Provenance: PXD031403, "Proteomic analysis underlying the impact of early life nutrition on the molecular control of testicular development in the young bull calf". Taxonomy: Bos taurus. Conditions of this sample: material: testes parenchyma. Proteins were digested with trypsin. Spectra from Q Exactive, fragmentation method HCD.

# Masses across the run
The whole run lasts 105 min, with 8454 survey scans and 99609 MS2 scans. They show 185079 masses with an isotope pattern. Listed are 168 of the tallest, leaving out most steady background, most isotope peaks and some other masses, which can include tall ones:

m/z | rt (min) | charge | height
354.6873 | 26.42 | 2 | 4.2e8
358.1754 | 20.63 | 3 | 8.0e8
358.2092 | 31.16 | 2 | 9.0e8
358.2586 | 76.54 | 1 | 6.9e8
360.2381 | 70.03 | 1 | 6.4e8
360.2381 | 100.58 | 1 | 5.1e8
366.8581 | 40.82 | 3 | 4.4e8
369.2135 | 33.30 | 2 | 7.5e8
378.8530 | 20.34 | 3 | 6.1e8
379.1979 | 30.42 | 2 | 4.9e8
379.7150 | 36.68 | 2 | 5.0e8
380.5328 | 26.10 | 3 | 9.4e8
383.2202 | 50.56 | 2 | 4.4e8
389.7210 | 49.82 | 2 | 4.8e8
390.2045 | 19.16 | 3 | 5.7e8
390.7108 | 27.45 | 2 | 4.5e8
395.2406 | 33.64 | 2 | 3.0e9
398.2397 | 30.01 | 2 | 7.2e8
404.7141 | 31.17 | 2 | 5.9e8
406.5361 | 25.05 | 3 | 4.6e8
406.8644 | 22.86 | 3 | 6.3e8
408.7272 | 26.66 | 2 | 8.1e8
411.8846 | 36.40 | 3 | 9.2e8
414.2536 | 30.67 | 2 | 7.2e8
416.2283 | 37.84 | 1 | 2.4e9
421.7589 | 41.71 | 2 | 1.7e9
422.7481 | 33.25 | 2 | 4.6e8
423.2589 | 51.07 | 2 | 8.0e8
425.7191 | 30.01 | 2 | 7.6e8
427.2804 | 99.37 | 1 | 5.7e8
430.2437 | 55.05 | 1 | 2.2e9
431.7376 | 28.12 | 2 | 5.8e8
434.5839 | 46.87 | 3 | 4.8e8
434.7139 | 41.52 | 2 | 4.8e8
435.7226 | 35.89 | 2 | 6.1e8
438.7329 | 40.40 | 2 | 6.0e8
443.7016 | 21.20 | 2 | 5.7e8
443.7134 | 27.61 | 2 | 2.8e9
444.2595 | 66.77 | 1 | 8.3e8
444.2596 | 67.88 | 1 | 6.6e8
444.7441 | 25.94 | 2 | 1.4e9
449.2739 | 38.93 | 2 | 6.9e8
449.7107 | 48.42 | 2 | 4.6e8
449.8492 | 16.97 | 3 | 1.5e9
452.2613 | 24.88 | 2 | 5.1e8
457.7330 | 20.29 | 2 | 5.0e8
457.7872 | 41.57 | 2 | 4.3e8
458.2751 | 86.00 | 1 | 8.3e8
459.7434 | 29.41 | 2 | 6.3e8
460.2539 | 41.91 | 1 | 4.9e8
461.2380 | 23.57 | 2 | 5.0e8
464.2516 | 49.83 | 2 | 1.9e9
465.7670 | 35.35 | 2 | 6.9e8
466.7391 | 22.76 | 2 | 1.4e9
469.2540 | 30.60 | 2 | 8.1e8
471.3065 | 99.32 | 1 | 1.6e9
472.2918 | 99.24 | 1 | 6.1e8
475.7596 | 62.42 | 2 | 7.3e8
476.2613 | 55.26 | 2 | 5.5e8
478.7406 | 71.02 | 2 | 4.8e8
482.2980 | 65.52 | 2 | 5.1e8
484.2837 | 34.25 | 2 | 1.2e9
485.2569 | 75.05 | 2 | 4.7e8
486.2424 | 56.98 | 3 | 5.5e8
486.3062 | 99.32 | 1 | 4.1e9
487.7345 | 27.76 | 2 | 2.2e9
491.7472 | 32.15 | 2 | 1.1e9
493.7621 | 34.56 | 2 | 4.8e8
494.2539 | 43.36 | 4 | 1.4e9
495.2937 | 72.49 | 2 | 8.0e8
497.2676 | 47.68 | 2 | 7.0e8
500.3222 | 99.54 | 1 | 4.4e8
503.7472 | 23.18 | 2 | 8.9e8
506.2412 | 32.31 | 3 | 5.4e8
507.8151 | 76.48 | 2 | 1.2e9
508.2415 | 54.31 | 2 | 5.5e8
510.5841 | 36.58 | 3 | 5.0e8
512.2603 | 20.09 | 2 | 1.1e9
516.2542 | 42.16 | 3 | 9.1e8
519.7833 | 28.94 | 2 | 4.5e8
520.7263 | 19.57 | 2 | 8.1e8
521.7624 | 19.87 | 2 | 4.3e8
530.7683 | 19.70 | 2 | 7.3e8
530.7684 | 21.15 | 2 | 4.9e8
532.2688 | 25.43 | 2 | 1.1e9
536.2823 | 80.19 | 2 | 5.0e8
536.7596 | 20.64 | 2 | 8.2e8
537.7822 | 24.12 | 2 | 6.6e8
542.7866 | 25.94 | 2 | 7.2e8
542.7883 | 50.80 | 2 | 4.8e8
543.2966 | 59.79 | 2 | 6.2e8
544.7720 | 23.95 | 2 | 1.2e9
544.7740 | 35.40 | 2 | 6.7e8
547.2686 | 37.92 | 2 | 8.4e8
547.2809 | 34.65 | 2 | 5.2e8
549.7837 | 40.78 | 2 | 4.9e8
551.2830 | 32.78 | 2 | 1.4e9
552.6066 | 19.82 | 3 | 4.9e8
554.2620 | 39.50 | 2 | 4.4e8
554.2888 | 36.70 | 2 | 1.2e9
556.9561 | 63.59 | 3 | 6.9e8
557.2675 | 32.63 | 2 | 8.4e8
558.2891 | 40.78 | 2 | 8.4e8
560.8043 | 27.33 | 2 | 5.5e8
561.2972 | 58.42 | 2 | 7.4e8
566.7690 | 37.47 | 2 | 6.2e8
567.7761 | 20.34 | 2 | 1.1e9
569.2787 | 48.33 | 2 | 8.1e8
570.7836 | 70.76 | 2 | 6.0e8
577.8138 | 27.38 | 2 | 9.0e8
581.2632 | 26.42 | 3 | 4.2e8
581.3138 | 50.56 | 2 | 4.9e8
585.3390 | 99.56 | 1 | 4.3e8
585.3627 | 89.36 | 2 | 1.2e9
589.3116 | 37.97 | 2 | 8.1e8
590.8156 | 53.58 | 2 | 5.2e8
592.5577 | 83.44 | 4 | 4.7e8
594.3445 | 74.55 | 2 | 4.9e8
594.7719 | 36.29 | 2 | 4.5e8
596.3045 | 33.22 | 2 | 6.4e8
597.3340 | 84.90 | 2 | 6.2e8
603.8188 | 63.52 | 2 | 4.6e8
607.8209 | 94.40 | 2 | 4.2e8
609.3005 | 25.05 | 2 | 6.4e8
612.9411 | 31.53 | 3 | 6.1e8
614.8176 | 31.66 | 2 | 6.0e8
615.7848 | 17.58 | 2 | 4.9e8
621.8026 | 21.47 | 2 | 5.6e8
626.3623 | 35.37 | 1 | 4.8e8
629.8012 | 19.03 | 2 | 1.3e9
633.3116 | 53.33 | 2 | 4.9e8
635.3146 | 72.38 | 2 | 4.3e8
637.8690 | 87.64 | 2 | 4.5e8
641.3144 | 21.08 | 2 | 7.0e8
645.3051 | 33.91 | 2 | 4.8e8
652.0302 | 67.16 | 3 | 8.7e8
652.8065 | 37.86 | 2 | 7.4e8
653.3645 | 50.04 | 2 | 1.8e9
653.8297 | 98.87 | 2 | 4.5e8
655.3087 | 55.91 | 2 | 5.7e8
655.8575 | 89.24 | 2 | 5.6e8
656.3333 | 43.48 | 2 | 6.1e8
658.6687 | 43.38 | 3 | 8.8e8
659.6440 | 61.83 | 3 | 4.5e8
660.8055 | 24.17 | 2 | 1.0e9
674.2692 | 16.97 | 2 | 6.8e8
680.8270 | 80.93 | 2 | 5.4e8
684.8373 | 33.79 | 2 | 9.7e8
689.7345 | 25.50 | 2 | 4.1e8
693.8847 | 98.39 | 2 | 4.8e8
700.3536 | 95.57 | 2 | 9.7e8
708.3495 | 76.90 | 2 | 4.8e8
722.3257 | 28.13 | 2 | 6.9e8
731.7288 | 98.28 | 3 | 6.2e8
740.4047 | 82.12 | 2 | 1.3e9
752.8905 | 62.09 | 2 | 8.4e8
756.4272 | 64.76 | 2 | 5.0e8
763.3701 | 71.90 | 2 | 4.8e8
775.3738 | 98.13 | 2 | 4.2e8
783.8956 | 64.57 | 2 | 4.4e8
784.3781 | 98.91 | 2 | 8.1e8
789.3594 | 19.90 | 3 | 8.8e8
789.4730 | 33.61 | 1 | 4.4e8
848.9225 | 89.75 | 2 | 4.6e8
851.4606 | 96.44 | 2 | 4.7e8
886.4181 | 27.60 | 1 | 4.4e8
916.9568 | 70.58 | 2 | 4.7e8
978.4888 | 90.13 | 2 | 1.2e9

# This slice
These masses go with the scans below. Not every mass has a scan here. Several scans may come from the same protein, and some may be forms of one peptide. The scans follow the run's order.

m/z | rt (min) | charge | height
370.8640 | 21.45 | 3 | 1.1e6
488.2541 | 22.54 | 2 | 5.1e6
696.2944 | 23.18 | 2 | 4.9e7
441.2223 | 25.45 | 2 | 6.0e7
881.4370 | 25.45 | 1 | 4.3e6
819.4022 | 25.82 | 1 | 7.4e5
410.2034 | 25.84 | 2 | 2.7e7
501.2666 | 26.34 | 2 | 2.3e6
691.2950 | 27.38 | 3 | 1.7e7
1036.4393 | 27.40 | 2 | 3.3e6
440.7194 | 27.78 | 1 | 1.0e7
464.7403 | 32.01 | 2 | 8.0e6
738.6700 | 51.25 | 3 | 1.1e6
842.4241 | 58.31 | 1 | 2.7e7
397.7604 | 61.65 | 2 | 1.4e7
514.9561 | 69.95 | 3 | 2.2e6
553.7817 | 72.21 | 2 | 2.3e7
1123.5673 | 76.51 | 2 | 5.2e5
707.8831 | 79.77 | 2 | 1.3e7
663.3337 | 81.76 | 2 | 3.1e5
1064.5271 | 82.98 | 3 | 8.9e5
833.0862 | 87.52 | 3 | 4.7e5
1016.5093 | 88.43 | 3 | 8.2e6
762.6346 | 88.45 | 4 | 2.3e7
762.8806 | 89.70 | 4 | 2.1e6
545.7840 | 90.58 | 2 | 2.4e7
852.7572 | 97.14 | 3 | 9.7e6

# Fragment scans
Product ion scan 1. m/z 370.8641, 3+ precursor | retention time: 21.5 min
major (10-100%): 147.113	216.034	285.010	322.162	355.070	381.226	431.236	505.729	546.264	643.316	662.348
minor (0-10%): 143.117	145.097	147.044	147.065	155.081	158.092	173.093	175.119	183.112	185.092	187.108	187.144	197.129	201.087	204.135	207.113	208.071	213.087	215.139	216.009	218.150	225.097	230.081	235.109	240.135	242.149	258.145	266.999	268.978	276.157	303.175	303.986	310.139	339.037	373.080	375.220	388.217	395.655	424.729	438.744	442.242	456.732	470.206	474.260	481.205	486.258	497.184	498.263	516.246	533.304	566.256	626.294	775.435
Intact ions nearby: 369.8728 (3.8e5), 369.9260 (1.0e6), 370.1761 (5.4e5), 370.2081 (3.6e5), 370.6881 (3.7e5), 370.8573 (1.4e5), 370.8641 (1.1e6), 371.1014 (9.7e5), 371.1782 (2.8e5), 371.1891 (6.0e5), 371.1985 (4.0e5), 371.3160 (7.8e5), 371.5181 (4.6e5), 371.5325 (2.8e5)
Proposed peptides: {"YATLEERTK": 0.90}
Source protein: LDL receptor related protein associated protein 1 (LRPAP1, A0A3Q1MD85)
Marked peaks:
* 147.113 = y1+
* 207.113 = a2+
* 235.109 = b2+
* 388.217 = y6++
* 438.744 = y7++
* 474.260 = y8++
* 533.304 = y4+
* 662.348 = y5+
* 775.435 = y6+

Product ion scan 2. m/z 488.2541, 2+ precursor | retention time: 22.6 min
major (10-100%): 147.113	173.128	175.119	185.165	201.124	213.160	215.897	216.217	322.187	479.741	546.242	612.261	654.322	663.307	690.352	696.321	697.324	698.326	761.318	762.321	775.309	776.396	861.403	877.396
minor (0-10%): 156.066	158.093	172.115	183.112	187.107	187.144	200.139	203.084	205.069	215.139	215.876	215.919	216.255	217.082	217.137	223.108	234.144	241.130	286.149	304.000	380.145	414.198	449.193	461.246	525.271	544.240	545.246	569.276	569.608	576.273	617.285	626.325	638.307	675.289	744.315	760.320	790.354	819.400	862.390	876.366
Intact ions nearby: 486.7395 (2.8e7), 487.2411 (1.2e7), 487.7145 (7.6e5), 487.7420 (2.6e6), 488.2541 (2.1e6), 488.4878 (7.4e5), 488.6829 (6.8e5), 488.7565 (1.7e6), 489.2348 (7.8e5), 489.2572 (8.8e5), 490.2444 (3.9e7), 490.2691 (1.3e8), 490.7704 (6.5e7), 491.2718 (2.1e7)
Proposed peptides: {"REPAAEFR": 0.99}
Source protein: LDL receptor related protein associated protein 1 (LRPAP1, A0A3Q1MD85)
Marked peaks:
* 158.093 = y1-NH3+
* 175.119 = y1+
* 286.149 = b2+
* 322.187 = y2+
* 479.741 = parent-NH3++
* 576.273 = y5-NH3+
* 626.325 = a6+
* 654.322 = b6+
* 690.352 = y6+
* 819.400 = y7+

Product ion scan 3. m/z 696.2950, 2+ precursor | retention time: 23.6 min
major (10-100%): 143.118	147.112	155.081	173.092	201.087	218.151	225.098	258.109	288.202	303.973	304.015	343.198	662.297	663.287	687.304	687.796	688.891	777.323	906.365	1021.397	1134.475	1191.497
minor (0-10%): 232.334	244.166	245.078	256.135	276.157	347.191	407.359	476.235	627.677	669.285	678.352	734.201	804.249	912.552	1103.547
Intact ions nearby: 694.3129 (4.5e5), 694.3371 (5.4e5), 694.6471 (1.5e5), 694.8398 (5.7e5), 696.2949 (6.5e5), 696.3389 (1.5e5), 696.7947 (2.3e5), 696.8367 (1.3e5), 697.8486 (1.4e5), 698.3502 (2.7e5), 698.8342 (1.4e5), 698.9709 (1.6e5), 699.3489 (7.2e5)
Proposed peptides: {"AEGLDEDGEEEAK": 0.99}
Source protein: LDL receptor related protein associated protein 1 (LRPAP1, A0A3Q1MD85)
Marked peaks:
* 147.112 = y1+
* 173.092 = a2+
* 201.087 = b2+
* 218.151 = y2+
* 245.078 = DE internal
* 258.109 = b3+
* 347.191 = y3+
* 476.235 = y4+
* 662.297 = y6+
* 777.323 = y7+
* 906.365 = y8+
* 1021.397 = y9+
* 1134.475 = y10+
* 1191.497 = y11+

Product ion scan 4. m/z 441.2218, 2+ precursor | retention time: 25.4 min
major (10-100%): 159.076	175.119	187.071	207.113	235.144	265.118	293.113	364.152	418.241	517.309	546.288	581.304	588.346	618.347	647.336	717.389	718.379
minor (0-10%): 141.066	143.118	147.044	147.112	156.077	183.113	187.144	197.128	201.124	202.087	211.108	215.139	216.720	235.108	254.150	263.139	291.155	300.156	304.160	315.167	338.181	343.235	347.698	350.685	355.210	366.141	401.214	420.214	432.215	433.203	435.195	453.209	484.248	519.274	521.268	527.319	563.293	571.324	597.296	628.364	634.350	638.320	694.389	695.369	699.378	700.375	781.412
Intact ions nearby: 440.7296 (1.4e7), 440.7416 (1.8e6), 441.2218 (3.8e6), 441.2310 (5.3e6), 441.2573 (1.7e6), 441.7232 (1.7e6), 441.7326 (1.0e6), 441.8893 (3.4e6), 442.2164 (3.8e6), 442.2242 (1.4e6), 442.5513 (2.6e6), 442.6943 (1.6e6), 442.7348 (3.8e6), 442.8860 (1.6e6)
Relative to scan 1, this peptide measures about 229.14 Da lighter. The peaks in common include scan 1's b2+. Moved by the same mass: that scan's y4+ to 304.160 (y2+ here), y5+ to 433.203 (y3+ here), y6+ to 546.288 (y4+ here).
Proposed peptides: {"YATLEER": 0.99}
Source protein: LDL receptor related protein associated protein 1 (LRPAP1, A0A3Q1MD85)
Marked peaks:
* 175.119 = y1+
* 207.113 = a2+
* 235.108 = b2+
* 304.160 = y2+
* 315.167 = y5-H2O++
* 350.685 = y6-H2O++
* 432.215 = parent-H2O++
* 433.203 = y3+
* 546.288 = y4+
* 647.336 = y5+
* 718.379 = y6+
Probably co-isolated: YEAVGSVR/2 at m/z 440.73, with b2+ 293.113, b3+ 364.152, y4+ 418.241, y5+ 517.309, y6+ 588.346, y7+ 717.389

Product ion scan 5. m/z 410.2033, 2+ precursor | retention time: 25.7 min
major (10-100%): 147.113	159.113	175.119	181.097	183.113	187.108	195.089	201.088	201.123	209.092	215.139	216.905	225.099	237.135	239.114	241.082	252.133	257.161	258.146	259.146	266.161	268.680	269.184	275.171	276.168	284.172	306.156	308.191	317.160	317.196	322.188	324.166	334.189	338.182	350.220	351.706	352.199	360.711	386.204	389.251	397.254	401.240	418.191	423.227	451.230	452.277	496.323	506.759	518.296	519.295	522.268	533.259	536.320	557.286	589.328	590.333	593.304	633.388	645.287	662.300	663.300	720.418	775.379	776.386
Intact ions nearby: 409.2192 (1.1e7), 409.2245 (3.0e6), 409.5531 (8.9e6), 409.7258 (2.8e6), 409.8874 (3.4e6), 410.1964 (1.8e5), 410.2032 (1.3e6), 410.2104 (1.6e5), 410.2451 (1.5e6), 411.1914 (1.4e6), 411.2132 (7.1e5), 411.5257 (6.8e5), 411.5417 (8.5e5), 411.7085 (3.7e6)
Proposed peptides: {"EPAAEFR": 0.98}
Source protein: LDL receptor related protein associated protein 1 (LRPAP1, A0A3Q1MD85)
Marked peaks:
* 175.119 = y1+
* 209.092 = b2-H2O+
* 322.188 = y2+
* 451.230 = y3+
* 522.268 = y4+
* 593.304 = y5+
* 645.287 = b6+
Probably co-isolated: LTHVLEEEQK/3 at m/z 409.22, with y1+ 147.113, b2+ 215.139, y2+ 275.171, b3+ 352.199, y4+ 533.259, y5+ 662.300, y6+ 775.379

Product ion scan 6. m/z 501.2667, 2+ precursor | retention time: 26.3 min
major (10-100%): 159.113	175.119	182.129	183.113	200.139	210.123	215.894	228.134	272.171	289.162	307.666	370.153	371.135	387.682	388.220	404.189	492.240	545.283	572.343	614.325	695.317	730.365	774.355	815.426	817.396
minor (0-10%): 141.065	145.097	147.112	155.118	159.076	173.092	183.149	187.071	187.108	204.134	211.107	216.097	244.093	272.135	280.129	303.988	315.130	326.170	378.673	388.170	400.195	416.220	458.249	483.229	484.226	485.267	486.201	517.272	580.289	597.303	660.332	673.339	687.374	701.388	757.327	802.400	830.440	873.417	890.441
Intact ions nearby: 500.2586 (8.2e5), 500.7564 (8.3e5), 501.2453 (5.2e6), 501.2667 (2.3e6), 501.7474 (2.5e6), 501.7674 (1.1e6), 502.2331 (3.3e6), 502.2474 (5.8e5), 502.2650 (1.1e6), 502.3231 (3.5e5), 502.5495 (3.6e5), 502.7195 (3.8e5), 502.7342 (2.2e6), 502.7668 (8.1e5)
Proposed peptides: {"SVNEAIPSGK": 0.99}
Source protein: Kin of IRRE-like protein 1 (KIRREL1, A0AAA9SHE6)
Marked peaks:
* 147.112 = y1+
* 159.113 = a2+
* 187.108 = b2+
* 204.134 = y2+
* 315.130 = NEA internal
* 388.220 = y4+
* 483.229 = b5-H2O+
* 572.343 = y6+
* 614.325 = b6+
* 701.388 = y7+
* 815.426 = y8+
Probably co-isolated: GESGQSWPR/2 at m/z 502.23, with y1+ 175.119, b2+ 187.071, y2+ 272.171, y3+ 458.249, y4+ 545.283, y5+ 673.339, y6+ 730.365, y7+ 817.396

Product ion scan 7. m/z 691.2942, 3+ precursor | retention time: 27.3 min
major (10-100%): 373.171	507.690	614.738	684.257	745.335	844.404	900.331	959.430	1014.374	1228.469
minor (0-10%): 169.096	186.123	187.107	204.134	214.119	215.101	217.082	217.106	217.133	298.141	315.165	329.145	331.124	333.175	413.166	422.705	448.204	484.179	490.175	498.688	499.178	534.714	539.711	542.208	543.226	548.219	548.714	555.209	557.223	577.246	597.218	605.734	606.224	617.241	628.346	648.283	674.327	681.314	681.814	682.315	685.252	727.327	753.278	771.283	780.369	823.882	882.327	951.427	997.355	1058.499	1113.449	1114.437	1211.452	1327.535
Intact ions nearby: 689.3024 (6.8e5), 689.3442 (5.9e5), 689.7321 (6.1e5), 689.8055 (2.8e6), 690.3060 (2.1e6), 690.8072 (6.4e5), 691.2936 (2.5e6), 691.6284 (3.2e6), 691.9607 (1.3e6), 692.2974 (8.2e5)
Proposed peptides: {"GSSDHAESENVDVPAEDEGK": 0.99}
Source protein: Interleukin enhancer binding factor 3 (ILF3, F1MMA0)
Marked peaks:
* 169.096 = PA internal
* 186.123 = y2-H2O+
* 187.107 = y2-NH3+
* 204.134 = y2+
* 214.119 = NV internal
* 215.101 = VD internal
* 217.082 = ES internal
* 298.141 = PAE internal
* 315.165 = y3-H2O+
* 329.145 = NVD internal
* 331.124 = SEN internal
* 333.175 = y3+
* 373.171 = y7++
* 413.166 = PAED internal
* 422.705 = y8++
* 448.204 = y4+
* 484.179 = b5+
* 498.688 = b10-H2O++
* 499.178 = b10-NH3++
* 507.690 = b10++
* 542.208 = PAEDE internal
* 548.219 = b11-H2O++
* 548.714 = b11-NH3++
* 555.209 = b6+
* 557.223 = b11++
* 577.246 = y5+
* 605.734 = b12-H2O++
* 606.224 = b12-NH3++
* 614.738 = b12++
* 648.283 = y6+
* 684.257 = b7+
* 727.327 = y7-H2O+
* 745.335 = y7+
* 753.278 = b8-H2O+
* 771.283 = b8+
* 844.404 = y8+
* 882.327 = b9-H2O+
* 900.331 = b9+
* 959.430 = y9+
* 997.355 = b10-NH3+
* 1014.374 = b10+
* 1058.499 = y10+
* 1113.449 = b11+
* 1211.452 = b12-NH3+
* 1228.469 = b12+
* 1327.535 = b13+

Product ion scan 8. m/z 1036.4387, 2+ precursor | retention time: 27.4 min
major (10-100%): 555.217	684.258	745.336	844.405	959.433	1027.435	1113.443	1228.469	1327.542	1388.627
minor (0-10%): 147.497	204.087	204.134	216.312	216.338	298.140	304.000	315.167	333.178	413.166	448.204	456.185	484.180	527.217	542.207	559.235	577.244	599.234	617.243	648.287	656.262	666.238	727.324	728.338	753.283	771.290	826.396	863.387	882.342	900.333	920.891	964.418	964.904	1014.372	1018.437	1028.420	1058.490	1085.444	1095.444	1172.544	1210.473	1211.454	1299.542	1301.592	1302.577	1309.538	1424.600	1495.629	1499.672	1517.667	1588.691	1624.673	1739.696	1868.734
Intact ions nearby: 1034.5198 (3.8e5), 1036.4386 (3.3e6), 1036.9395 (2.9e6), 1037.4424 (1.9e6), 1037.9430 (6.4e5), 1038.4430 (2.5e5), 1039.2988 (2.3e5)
The same neutral mass as scan 7, at another charge and at about the same time. Recurring here: that scan's y3+, y4+, y5+, y6+, y7+, y8+, y9+ and y10+.
Proposed peptides: {"GSSDHAESENVDVPAEDEGK": 0.99}
Source protein: Interleukin enhancer binding factor 3 (ILF3, F1MMA0)
Marked peaks:
* 204.134 = y2+
* 298.140 = PAE internal
* 315.167 = y3-H2O+
* 333.178 = y3+
* 413.166 = PAED internal
* 448.204 = y4+
* 456.185 = a5+
* 484.180 = b5+
* 527.217 = a6+
* 542.207 = PAEDE internal
* 555.217 = b6+
* 559.235 = y5-H2O+
* 577.244 = y5+
* 599.234 = PAEDEG internal
* 648.287 = y6+
* 656.262 = a7+
* 666.238 = b7-H2O+
* 684.258 = b7+
* 727.324 = y7-H2O+
* 745.336 = y7+
* 753.283 = b8-H2O+
* 771.290 = b8+
* 826.396 = y8-H2O+
* 844.405 = y8+
* 863.387 = y16++
* 900.333 = b9+
* 920.891 = y17++
* 959.433 = y9+
* 964.418 = y18++
* 1014.372 = b10+
* 1027.435 = parent-H2O++
* 1058.490 = y10+
* 1085.444 = a11+
* 1095.444 = b11-H2O+
* 1113.443 = b11+
* 1172.544 = y11+
* 1210.473 = b12-H2O+
* 1211.454 = b12-NH3+
* 1228.469 = b12+
* 1299.542 = a13+
* 1301.592 = y12+
* 1309.538 = b13-H2O+
* 1327.542 = b13+
* 1388.627 = y13+
* 1424.600 = b14+
* 1495.629 = b15+
* 1517.667 = y14+
* 1588.691 = y15+
* 1624.673 = b16+
* 1739.696 = b17+
* 1868.734 = b18+

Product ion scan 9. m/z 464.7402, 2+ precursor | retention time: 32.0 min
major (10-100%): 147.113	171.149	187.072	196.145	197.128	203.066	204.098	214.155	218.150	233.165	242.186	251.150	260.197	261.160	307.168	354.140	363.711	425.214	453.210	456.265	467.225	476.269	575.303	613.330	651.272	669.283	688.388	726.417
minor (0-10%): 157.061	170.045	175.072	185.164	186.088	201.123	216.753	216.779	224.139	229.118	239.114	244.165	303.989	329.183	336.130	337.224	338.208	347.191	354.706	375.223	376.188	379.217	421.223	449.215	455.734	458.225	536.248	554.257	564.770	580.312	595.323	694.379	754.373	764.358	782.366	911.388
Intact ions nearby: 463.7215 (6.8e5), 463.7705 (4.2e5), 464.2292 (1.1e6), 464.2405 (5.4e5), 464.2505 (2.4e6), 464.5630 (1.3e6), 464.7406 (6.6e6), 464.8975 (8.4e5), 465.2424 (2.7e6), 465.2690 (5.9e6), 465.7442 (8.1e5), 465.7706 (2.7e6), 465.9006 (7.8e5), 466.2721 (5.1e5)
Proposed peptides: {"SDLHTDLK": 0.99}
Source protein: LDL receptor related protein associated protein 1 (LRPAP1, A0A3Q1MD85)
Marked peaks:
* 147.113 = y1+
* 175.072 = a2+
* 201.123 = DL-CO internal
* 203.066 = b2+
* 229.118 = DL internal
* 239.114 = HT internal
* 242.186 = y2-H2O+
* 251.150 = LH internal
* 260.197 = y2+
* 307.168 = y5++
* 336.130 = HTD-H2O internal
* 354.140 = HTD internal
* 354.706 = y6-H2O++
* 363.711 = y6++
* 375.223 = y3+
* 421.223 = y7++
* 425.214 = a4+
* 453.210 = b4+
* 455.734 = parent-H2O++
* 467.225 = DLHT internal
* 476.269 = y4+
* 536.248 = b5-H2O+
* 554.257 = b5+
* 595.323 = y5-H2O+
* 613.330 = y5+
* 651.272 = b6-H2O+
* 669.283 = b6+
* 726.417 = y6+
* 754.373 = a7+
* 764.358 = b7-H2O+
* 782.366 = b7+

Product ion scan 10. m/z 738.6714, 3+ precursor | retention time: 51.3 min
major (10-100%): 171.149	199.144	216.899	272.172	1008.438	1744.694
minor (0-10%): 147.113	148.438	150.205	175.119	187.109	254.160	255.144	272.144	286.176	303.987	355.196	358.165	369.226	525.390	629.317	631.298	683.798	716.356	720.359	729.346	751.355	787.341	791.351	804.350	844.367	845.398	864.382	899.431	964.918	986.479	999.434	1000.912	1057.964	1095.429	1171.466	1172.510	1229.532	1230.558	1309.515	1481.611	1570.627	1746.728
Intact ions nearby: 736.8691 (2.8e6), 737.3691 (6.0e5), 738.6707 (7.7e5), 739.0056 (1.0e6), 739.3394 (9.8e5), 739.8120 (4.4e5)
Proposed peptides: {"VVSSNFVDHGPDDESLEDPR": 0.99}
Source protein: LDL receptor related protein associated protein 1 (LRPAP1, A0A3Q1MD85)
Marked peaks:
* 171.149 = a2+
* 175.119 = y1+
* 187.109 = VS internal
* 199.144 = b2+
* 254.160 = y2-H2O+
* 255.144 = y2-NH3+
* 272.172 = y2+
* 286.176 = b3+
* 355.196 = b4-H2O+
* 629.317 = y5+
* 683.798 = y12++
* 716.356 = y6+
* 845.398 = y7+
* 864.382 = y15++
* 964.918 = y17++
* 999.434 = y18-H2O++
* 1008.438 = y18++
* 1057.964 = y19++
* 1172.510 = y10+
* 1229.532 = y11+
* 1481.611 = y13+

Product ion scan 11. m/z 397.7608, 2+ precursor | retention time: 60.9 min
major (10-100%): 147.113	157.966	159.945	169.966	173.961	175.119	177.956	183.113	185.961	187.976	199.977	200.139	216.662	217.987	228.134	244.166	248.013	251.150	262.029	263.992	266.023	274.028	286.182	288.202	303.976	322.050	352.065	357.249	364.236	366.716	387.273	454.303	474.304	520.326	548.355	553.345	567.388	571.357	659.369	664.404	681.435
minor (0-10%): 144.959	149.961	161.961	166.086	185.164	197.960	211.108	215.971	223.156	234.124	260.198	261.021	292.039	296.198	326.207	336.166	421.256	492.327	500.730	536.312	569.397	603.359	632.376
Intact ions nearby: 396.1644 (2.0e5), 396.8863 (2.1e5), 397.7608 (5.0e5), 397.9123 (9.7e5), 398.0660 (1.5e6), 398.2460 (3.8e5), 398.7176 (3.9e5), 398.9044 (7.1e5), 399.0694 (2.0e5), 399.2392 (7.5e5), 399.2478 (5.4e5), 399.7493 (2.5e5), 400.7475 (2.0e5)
Proposed peptides: {"LNLPPLK": 0.95}
Source protein: LDL receptor related protein associated protein 1 (LRPAP1, A0A3Q1MD85)
Marked peaks:
* 147.113 = y1+
* 200.139 = a2+
* 211.108 = b2-NH3+
* 228.134 = b2+
* 260.198 = y2+
* 357.249 = y3+
* 454.303 = y4+
* 567.388 = y5+
* 664.404 = y6-NH3+
* 681.435 = y6+

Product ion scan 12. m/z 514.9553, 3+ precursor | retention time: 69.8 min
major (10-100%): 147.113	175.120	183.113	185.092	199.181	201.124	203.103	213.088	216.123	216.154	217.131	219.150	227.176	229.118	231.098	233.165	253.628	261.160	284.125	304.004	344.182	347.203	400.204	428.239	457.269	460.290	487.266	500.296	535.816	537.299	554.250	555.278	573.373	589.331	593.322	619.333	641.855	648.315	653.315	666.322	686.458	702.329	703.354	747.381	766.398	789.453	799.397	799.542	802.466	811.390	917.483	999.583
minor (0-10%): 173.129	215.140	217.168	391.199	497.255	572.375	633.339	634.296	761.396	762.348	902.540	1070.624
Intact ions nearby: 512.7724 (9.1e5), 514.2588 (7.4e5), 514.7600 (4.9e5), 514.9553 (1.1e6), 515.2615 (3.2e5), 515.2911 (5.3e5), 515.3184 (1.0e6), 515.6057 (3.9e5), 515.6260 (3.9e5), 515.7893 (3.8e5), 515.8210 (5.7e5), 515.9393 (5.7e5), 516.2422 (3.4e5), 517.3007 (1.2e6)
Proposed peptides: {"LFPDAPLSLEANKK": 0.99}
Source protein: Interleukin enhancer binding factor 3 (ILF3, F1MMA0)
Marked peaks:
* 147.113 = y1+
* 233.165 = a2+
* 261.160 = b2+
* 284.125 = PDA internal
* 428.239 = y12+++
* 460.290 = y4+
* 500.296 = y9++
* 535.816 = y10++
* 589.331 = y5+
* 593.322 = y11++
* 633.339 = y12-NH3++
* 641.855 = y12++
* 789.453 = y7+
* 902.540 = y8+
* 999.583 = y9+
* 1070.624 = y10+
Probably co-isolated: TEIIILATR/2 at m/z 515.32, with y1+ 175.120, b2+ 231.098, b3+ 344.182, y3+ 347.203, b4+ 457.269, y5+ 573.373, y6+ 686.458, y7+ 799.542

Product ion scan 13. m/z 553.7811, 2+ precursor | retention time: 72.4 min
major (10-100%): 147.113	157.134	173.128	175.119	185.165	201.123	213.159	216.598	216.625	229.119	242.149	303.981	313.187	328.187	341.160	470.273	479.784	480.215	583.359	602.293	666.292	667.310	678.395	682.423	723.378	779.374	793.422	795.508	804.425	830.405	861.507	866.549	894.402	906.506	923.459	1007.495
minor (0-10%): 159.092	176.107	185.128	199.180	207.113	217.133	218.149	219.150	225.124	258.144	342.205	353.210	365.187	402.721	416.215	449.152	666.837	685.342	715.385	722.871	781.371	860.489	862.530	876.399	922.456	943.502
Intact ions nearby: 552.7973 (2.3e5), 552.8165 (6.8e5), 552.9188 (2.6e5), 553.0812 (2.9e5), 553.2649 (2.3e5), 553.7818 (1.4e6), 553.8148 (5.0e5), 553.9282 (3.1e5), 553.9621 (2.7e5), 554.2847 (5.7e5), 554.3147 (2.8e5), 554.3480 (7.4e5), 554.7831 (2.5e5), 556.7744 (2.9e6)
Proposed peptides: {"VLDLWDM(ox)AK": 0.99}
Source protein: LDL receptor related protein associated protein 1 (LRPAP1, A0A3Q1MD85)
Marked peaks:
* 147.113 = y1+
* 159.092 = imm W
* 185.165 = a2+
* 201.123 = y2-NH3+
* 213.159 = b2+
* 218.149 = y2+
* 328.187 = b3+
* 342.205 = LDL internal
* 365.187 = y3+
* 416.215 = y4-CH4SO+
* 449.152 = WDM(ox) internal
* 480.215 = y4+
* 602.293 = y5-CH4SO+
* 666.292 = y5+
* 779.374 = y6+
* 830.405 = y7-CH4SO+
* 876.399 = y7-H2O+
* 894.402 = y7+
* 1007.495 = y8+
Probably co-isolated: LQALVLPTPR/2 at m/z 554.35, with y1+ 175.119, b2+ 242.149, b3+ 313.187, y4+ 470.273, y5+ 583.359, y6+ 682.423, y7+ 795.508, y8+ 866.549

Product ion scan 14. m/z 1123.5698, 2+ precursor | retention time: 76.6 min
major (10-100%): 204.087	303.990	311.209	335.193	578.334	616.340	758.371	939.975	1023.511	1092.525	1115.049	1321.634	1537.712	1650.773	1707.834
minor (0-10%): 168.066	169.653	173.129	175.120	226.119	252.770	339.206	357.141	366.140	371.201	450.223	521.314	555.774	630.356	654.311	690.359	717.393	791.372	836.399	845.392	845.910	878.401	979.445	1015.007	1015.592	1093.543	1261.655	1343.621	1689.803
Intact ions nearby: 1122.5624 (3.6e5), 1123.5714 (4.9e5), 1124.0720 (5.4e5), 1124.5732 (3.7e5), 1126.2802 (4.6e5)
Proposed peptides: {"SLPAGLGLSETQITSHGFDSTK": 0.99}
Source protein: ADP ribosylation factor interacting protein 1 (ARFIP1, A0A3Q1LN78)
Marked peaks:
* 173.129 = a2+
* 226.119 = PAG internal
* 335.193 = y3+
* 339.206 = LPAG internal
* 450.223 = y4+
* 521.314 = b6-H2O+
* 578.334 = b7-H2O+
* 654.311 = y6+
* 791.372 = y7+
* 845.392 = y16-H2O++
* 845.910 = y16-NH3++
* 878.401 = y8+
* 979.445 = y9+
* 1015.007 = y20-NH3++
* 1023.511 = y20++
* 1092.525 = y10+
* 1115.049 = parent-NH3++
* 1321.634 = y12+
* 1537.712 = y14+
* 1650.773 = y15+
* 1689.803 = y16-H2O+
* 1707.834 = y16+

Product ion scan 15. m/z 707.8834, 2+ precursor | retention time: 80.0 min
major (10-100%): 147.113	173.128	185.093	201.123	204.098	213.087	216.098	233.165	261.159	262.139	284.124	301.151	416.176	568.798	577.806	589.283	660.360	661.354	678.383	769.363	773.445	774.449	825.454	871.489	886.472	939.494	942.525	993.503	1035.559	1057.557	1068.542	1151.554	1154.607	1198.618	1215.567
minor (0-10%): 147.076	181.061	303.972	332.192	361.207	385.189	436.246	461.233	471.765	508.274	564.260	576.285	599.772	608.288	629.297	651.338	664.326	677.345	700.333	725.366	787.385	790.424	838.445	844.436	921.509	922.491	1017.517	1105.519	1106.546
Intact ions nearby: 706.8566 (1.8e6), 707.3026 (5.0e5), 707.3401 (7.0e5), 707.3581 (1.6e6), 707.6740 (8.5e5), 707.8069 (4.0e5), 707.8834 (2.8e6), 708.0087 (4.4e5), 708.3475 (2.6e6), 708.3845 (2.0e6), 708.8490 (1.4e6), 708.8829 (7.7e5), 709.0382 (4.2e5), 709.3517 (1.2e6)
Compared with scan 12, the neutral mass is about 128.09 Da lighter. Recurring here: scan 12's b2+ and y1+. Shifted by that mass, divided by the ion's charge: scan 12's y4+ to 332.192 (y3+ here), y5+ to 461.233 (y4+ here), y7+ to 661.354 (y6+ here), y9+ to 871.489 (y8+ here), y9++ to 436.246 (y8++ here).
Proposed peptides: {"LFPDAPLSLEANK": 0.99}
Source protein: Interleukin enhancer binding factor 3 (ILF3, F1MMA0)
Marked peaks:
* 147.113 = y1+
* 185.093 = PD-CO internal
* 213.087 = PD internal
* 233.165 = a2+
* 261.159 = b2+
* 284.124 = PDA internal
* 332.192 = y3+
* 436.246 = y8++
* 461.233 = y4+
* 471.765 = y9++
* 568.798 = y11-H2O++
* 577.806 = y11++
* 651.338 = y12++
* 661.354 = y6+
* 871.489 = y8+
* 942.525 = y9+
* 1057.557 = y10+
* 1154.607 = b11+
Probably co-isolated: TVM(ox)ENFVAFVDK/2 at m/z 708.35, with b2+ 201.123, y2+ 262.139, y3+ 361.207, y4+ 508.274, y6+ 678.383, y7+ 825.454, y8+ 939.494, y9+ 1068.542, y10+ 1215.567

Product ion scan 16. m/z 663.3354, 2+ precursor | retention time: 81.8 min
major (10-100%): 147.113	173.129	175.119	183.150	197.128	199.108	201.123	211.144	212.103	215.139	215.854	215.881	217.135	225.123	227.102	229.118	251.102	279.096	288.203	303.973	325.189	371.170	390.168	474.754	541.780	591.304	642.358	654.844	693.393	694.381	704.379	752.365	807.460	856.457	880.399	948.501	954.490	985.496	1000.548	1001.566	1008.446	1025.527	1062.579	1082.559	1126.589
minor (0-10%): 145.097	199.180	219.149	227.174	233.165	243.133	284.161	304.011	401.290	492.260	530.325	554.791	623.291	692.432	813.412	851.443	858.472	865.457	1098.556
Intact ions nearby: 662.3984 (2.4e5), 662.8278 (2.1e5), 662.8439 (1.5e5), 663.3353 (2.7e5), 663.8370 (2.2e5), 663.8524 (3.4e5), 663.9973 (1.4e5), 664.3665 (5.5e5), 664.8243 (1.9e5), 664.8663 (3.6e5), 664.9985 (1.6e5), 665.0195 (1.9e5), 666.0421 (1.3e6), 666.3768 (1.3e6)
Proposed peptides: {"YDVPFITDEVK": 0.90}
Source protein: Microsomal triglyceride transfer protein large subunit (MTTP, P55156)
Marked peaks:
* 147.113 = y1+
* 251.102 = a2+
* 279.096 = b2+
* 474.754 = y8++
* 591.304 = y5+
* 704.379 = y6+
* 851.443 = y7+
* 948.501 = y8+
Probably co-isolated: TVTAM(ox)DVVYALK/2 at m/z 663.85, with b2+ 201.123, y6+ 692.432, y7+ 807.460, y8+ 954.490, y9+ 1025.527

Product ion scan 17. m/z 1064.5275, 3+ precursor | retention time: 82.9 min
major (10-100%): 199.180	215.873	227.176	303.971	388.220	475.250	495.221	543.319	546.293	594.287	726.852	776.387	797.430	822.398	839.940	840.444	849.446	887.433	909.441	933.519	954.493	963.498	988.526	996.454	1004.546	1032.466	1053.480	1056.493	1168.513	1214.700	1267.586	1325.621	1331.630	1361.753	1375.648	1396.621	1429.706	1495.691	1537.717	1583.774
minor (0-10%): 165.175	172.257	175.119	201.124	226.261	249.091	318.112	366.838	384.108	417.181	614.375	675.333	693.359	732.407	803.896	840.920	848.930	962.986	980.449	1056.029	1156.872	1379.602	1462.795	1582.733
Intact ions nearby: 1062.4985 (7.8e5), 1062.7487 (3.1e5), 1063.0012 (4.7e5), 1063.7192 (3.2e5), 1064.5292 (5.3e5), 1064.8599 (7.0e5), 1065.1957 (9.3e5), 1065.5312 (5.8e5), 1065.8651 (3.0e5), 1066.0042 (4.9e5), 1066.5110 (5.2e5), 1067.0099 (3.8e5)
Proposed peptides: {"LISQTGPVHAPIFTM(ox)SVEVDGSSFEASGPSK": 0.99}
Source protein: Interleukin enhancer binding factor 3 (ILF3, F1MMA0)
Marked peaks:
* 199.180 = a2+
* 201.124 = IS internal
* 227.176 = b2+
* 249.091 = TM(ox) internal
* 388.220 = y4+
* 475.250 = y5+
* 543.319 = b5+
* 546.293 = y6+
* 675.333 = y7+
* 822.398 = y8+
* 839.940 = b16-H2O++
* 840.444 = b16-H2O++ isotope
* 848.930 = b16++
* 909.441 = y9+
* 933.519 = b9+
* 954.493 = b18-NH3++
* 962.986 = b18++
* 980.449 = y19-H2O++
* 996.454 = y10+
* 1004.546 = b10+
* 1053.480 = y11+
* 1168.513 = y12+
* 1214.700 = b12+
* 1267.586 = y13+
* 1361.753 = b13+
* 1375.648 = y27++
* 1379.602 = y14-NH3+
* 1396.621 = y14+
* 1462.795 = b14+
* 1495.691 = y15+
* 1582.733 = y16+

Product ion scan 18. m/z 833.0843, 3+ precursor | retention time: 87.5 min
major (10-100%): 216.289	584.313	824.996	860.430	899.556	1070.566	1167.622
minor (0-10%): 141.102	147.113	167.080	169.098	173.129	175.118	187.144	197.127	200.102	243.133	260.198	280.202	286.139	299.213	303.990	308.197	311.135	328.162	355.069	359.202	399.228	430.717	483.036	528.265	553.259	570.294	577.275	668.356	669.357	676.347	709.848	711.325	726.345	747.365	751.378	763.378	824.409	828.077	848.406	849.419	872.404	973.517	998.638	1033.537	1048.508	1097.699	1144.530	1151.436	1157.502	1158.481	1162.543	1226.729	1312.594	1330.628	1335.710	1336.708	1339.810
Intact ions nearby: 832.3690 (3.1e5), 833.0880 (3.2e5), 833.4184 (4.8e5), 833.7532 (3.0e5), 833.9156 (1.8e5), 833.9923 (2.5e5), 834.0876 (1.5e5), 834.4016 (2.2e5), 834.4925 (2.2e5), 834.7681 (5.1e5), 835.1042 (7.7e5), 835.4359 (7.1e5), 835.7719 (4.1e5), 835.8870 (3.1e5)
Proposed peptides: {"EGVIEAGSFQGSPAPPLPSVMSPSR": 0.99}
Source protein: ADP ribosylation factor interacting protein 1 (ARFIP1, A0A3Q1LN78)
Marked peaks:
* 141.102 = PA-CO internal
* 169.098 = PA internal
* 175.118 = y1+
* 243.133 = IE internal
* 286.139 = b3+
* 308.197 = PPL internal
* 359.202 = y3+
* 399.228 = b4+
* 430.717 = y8++
* 528.265 = b5+
* 577.275 = y5+
* 584.313 = y11++
* 668.356 = y13++
* 676.347 = y6+
* 763.378 = y7+
* 860.430 = y8+
* 872.404 = b9-H2O+
* 973.517 = y9+
* 1070.566 = y10+
* 1144.530 = b12-H2O+
* 1162.543 = b12+
* 1167.622 = y11+
* 1330.628 = b14+
* 1335.710 = y13+
* 1336.708 = y13+ isotope
Probably co-isolated: QAQIEVVPSASALIIK/2 at m/z 833.99, with y1+ 147.113, b2+ 200.102, y2+ 260.198, b3+ 328.162, b6+ 669.357, y9+ 899.556, y11+ 1097.699, y12+ 1226.729

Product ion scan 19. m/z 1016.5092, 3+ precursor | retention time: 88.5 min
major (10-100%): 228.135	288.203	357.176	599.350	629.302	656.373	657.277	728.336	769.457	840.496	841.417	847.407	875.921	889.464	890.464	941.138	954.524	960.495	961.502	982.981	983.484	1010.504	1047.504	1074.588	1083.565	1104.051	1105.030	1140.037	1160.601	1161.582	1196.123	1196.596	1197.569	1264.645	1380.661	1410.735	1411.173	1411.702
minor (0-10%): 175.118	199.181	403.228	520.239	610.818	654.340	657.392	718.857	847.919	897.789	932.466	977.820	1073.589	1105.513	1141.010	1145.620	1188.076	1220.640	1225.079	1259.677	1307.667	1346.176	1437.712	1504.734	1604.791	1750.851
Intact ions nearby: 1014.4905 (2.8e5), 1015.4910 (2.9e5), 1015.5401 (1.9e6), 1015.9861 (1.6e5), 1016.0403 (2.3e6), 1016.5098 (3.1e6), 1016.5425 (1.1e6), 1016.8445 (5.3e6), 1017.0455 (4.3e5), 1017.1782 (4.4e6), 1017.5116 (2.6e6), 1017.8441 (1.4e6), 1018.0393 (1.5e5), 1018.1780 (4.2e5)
Proposed peptides: {"VQEYHALLETLGGAEESHENAIGPVDLR": 0.99}
Source protein: LDL receptor related protein associated protein 1 (LRPAP1, A0A3Q1MD85)
Marked peaks:
* 175.118 = y1+
* 228.135 = b2+
* 288.203 = y2+
* 357.176 = b3+
* 403.228 = y3+
* 520.239 = b4+
* 599.350 = y5+
* 610.818 = y11++
* 654.340 = y12++
* 656.373 = y6+
* 718.857 = y13++
* 728.336 = b6+
* 769.457 = y7+
* 840.496 = y8+
* 841.417 = b7+
* 847.407 = y16++
* 875.921 = y17++
* 897.789 = y25+++
* 932.466 = y18++
* 954.524 = y9+
* 982.981 = b18++
* 983.484 = y27+++
* 1010.504 = parent-H2O+++
* 1047.504 = b19++
* 1083.565 = b9+
* 1104.051 = y21++
* 1140.037 = b21++
* 1160.601 = y22++
* 1188.076 = b22-NH3++
* 1196.123 = y23++
* 1196.596 = b22++
* 1220.640 = y11+
* 1225.079 = b23++
* 1264.645 = y24++
* 1307.667 = y12+
* 1346.176 = y25++
* 1380.661 = b26++
* 1411.702 = b13+
* 1750.851 = y17+

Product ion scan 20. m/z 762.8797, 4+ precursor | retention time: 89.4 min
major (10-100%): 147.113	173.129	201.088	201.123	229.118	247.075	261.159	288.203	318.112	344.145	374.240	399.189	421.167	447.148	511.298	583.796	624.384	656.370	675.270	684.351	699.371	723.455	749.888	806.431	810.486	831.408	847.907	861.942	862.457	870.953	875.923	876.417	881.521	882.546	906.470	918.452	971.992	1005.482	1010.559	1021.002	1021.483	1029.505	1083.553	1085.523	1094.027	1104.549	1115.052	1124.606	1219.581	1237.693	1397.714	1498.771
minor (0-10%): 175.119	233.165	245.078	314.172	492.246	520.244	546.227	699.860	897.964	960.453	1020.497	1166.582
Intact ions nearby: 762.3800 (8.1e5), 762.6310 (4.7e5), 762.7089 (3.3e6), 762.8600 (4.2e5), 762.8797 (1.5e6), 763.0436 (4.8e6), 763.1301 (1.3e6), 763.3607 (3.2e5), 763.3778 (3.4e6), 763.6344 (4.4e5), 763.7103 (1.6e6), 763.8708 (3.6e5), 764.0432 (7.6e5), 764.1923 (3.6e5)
Compared with scan 19, the neutral mass is about 0.98 Da heavier. The peaks in common include scan 19's b4+, b9+, y1+, y2+ and y6+. Shifted by that mass, divided by the ion's charge: that scan's y16++ to 847.907, y17++ to 876.417, y21++ to 1104.549.
Proposed peptides: {"VQEYHALLETLGGAEESHEN(deam)AIGPVDLR": 0.65}
Source protein: LDL receptor related protein associated protein 1 (LRPAP1, A0A3Q1MD85), if the peptide is right
Marked peaks:
* 175.119 = y1+
* 288.203 = y2+
* 492.246 = a4+
* 520.244 = b4+
* 583.796 = b10-H2O++
* 656.370 = y6+
* 847.907 = y16++
* 876.417 = y17++
* 1083.553 = b9+
* 1104.549 = y21++
* 1166.582 = b10-H2O+

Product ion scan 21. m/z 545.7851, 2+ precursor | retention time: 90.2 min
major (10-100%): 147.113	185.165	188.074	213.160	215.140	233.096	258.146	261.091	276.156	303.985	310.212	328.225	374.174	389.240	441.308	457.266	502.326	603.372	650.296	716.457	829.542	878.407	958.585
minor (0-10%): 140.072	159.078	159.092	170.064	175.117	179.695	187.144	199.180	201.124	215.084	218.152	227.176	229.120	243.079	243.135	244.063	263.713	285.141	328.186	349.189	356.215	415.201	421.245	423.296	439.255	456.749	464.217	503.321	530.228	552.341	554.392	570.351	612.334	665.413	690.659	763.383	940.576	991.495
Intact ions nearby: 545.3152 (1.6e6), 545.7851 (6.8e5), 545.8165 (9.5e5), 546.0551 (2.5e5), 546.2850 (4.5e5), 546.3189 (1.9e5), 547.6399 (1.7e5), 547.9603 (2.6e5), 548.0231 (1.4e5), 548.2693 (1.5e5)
Against scan 13, the neutral mass is about 15.99 Da lighter. Shared peaks include that scan's b2+, b3+, y1+ and y2+. Moved by the same mass: scan 13's y3+ to 349.189, y4+ to 464.217, y5+ to 650.296, y6+ to 763.383, y7+ to 878.407.
Proposed peptides: {"VLDLWDMAK": 0.99}
Source protein: LDL receptor related protein associated protein 1 (LRPAP1, A0A3Q1MD85)
Marked peaks:
* 147.113 = y1+
* 159.092 = imm W
* 185.165 = a2+
* 201.124 = y2-NH3+
* 213.160 = b2+
* 218.152 = y2+
* 328.186 = b3+
* 349.189 = y3+
* 464.217 = y4+
* 650.296 = y5+
* 763.383 = y6+
* 878.407 = y7+
* 991.495 = y8+
Probably co-isolated: MELITILEK/2 at m/z 545.31, with b2+ 261.091, y2+ 276.156, b3+ 374.174, y3+ 389.240, y4+ 502.326, y5+ 603.372, y6+ 716.457, y7+ 829.542, y8+ 958.585

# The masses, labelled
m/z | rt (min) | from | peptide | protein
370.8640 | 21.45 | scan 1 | YATLEERTK | LRPAP1
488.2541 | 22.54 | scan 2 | REPAAEFR | LRPAP1
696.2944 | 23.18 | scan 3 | AEGLDEDGEEEAK | LRPAP1
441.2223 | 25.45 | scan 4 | YATLEER | LRPAP1
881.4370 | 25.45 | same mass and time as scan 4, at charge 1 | YATLEER | LRPAP1
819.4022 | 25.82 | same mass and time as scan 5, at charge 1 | EPAAEFR | LRPAP1
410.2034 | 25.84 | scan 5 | EPAAEFR | LRPAP1
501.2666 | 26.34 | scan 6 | SVNEAIPSGK | KIRREL1
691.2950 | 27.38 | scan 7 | GSSDHAESENVDVPAEDEGK | ILF3
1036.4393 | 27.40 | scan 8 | GSSDHAESENVDVPAEDEGK | ILF3
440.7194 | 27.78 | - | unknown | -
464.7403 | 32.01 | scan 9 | SDLHTDLK | LRPAP1
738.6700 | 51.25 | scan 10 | VVSSNFVDHGPDDESLEDPR | LRPAP1
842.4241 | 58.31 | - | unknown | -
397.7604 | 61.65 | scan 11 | LNLPPLK | LRPAP1
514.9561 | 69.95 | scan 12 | LFPDAPLSLEANKK | ILF3
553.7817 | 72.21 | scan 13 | VLDLWDM(ox)AK | LRPAP1
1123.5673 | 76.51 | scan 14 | SLPAGLGLSETQITSHGFDSTK | ARFIP1
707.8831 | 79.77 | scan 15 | LFPDAPLSLEANK | ILF3
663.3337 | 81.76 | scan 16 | YDVPFITDEVK | MTTP
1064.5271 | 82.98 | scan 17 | LISQTGPVHAPIFTM(ox)SVEVDGSSFEASGPSK | ILF3
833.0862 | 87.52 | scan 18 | EGVIEAGSFQGSPAPPLPSVMSPSR | ARFIP1
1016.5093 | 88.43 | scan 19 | VQEYHALLETLGGAEESHENAIGPVDLR | LRPAP1
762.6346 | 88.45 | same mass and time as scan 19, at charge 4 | VQEYHALLETLGGAEESHENAIGPVDLR | LRPAP1
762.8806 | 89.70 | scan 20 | VQEYHALLETLGGAEESHEN(deam)AIGPVDLR (uncertain) | LRPAP1, if the peptide is right
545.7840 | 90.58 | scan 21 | VLDLWDMAK | LRPAP1
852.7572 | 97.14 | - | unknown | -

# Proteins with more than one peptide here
- Scans 1, 2, 3, 4, 5, 9, 10, 11, 13, 19 and 21: 10 peptides of LDL receptor related protein associated protein 1 (LRPAP1, A0A3Q1MD85). These scans cover residues 52-59, 73-79, 81-88, 102-114, 136-155, 193-220, 267-275 and 334-342 of its 367 residues. Scan 20 may belong here too.
- Scans 7, 8, 12, 15 and 17: 4 peptides of Interleukin enhancer binding factor 3 (ILF3, F1MMA0). These scans cover residues 55-74, 420-450 and 588-601 of its 895 residues.
- Scans 14 and 18: 2 peptides of ADP ribosylation factor interacting protein 1 (ARFIP1, A0A3Q1LN78). These scans cover residues 65-111 of its 402 residues.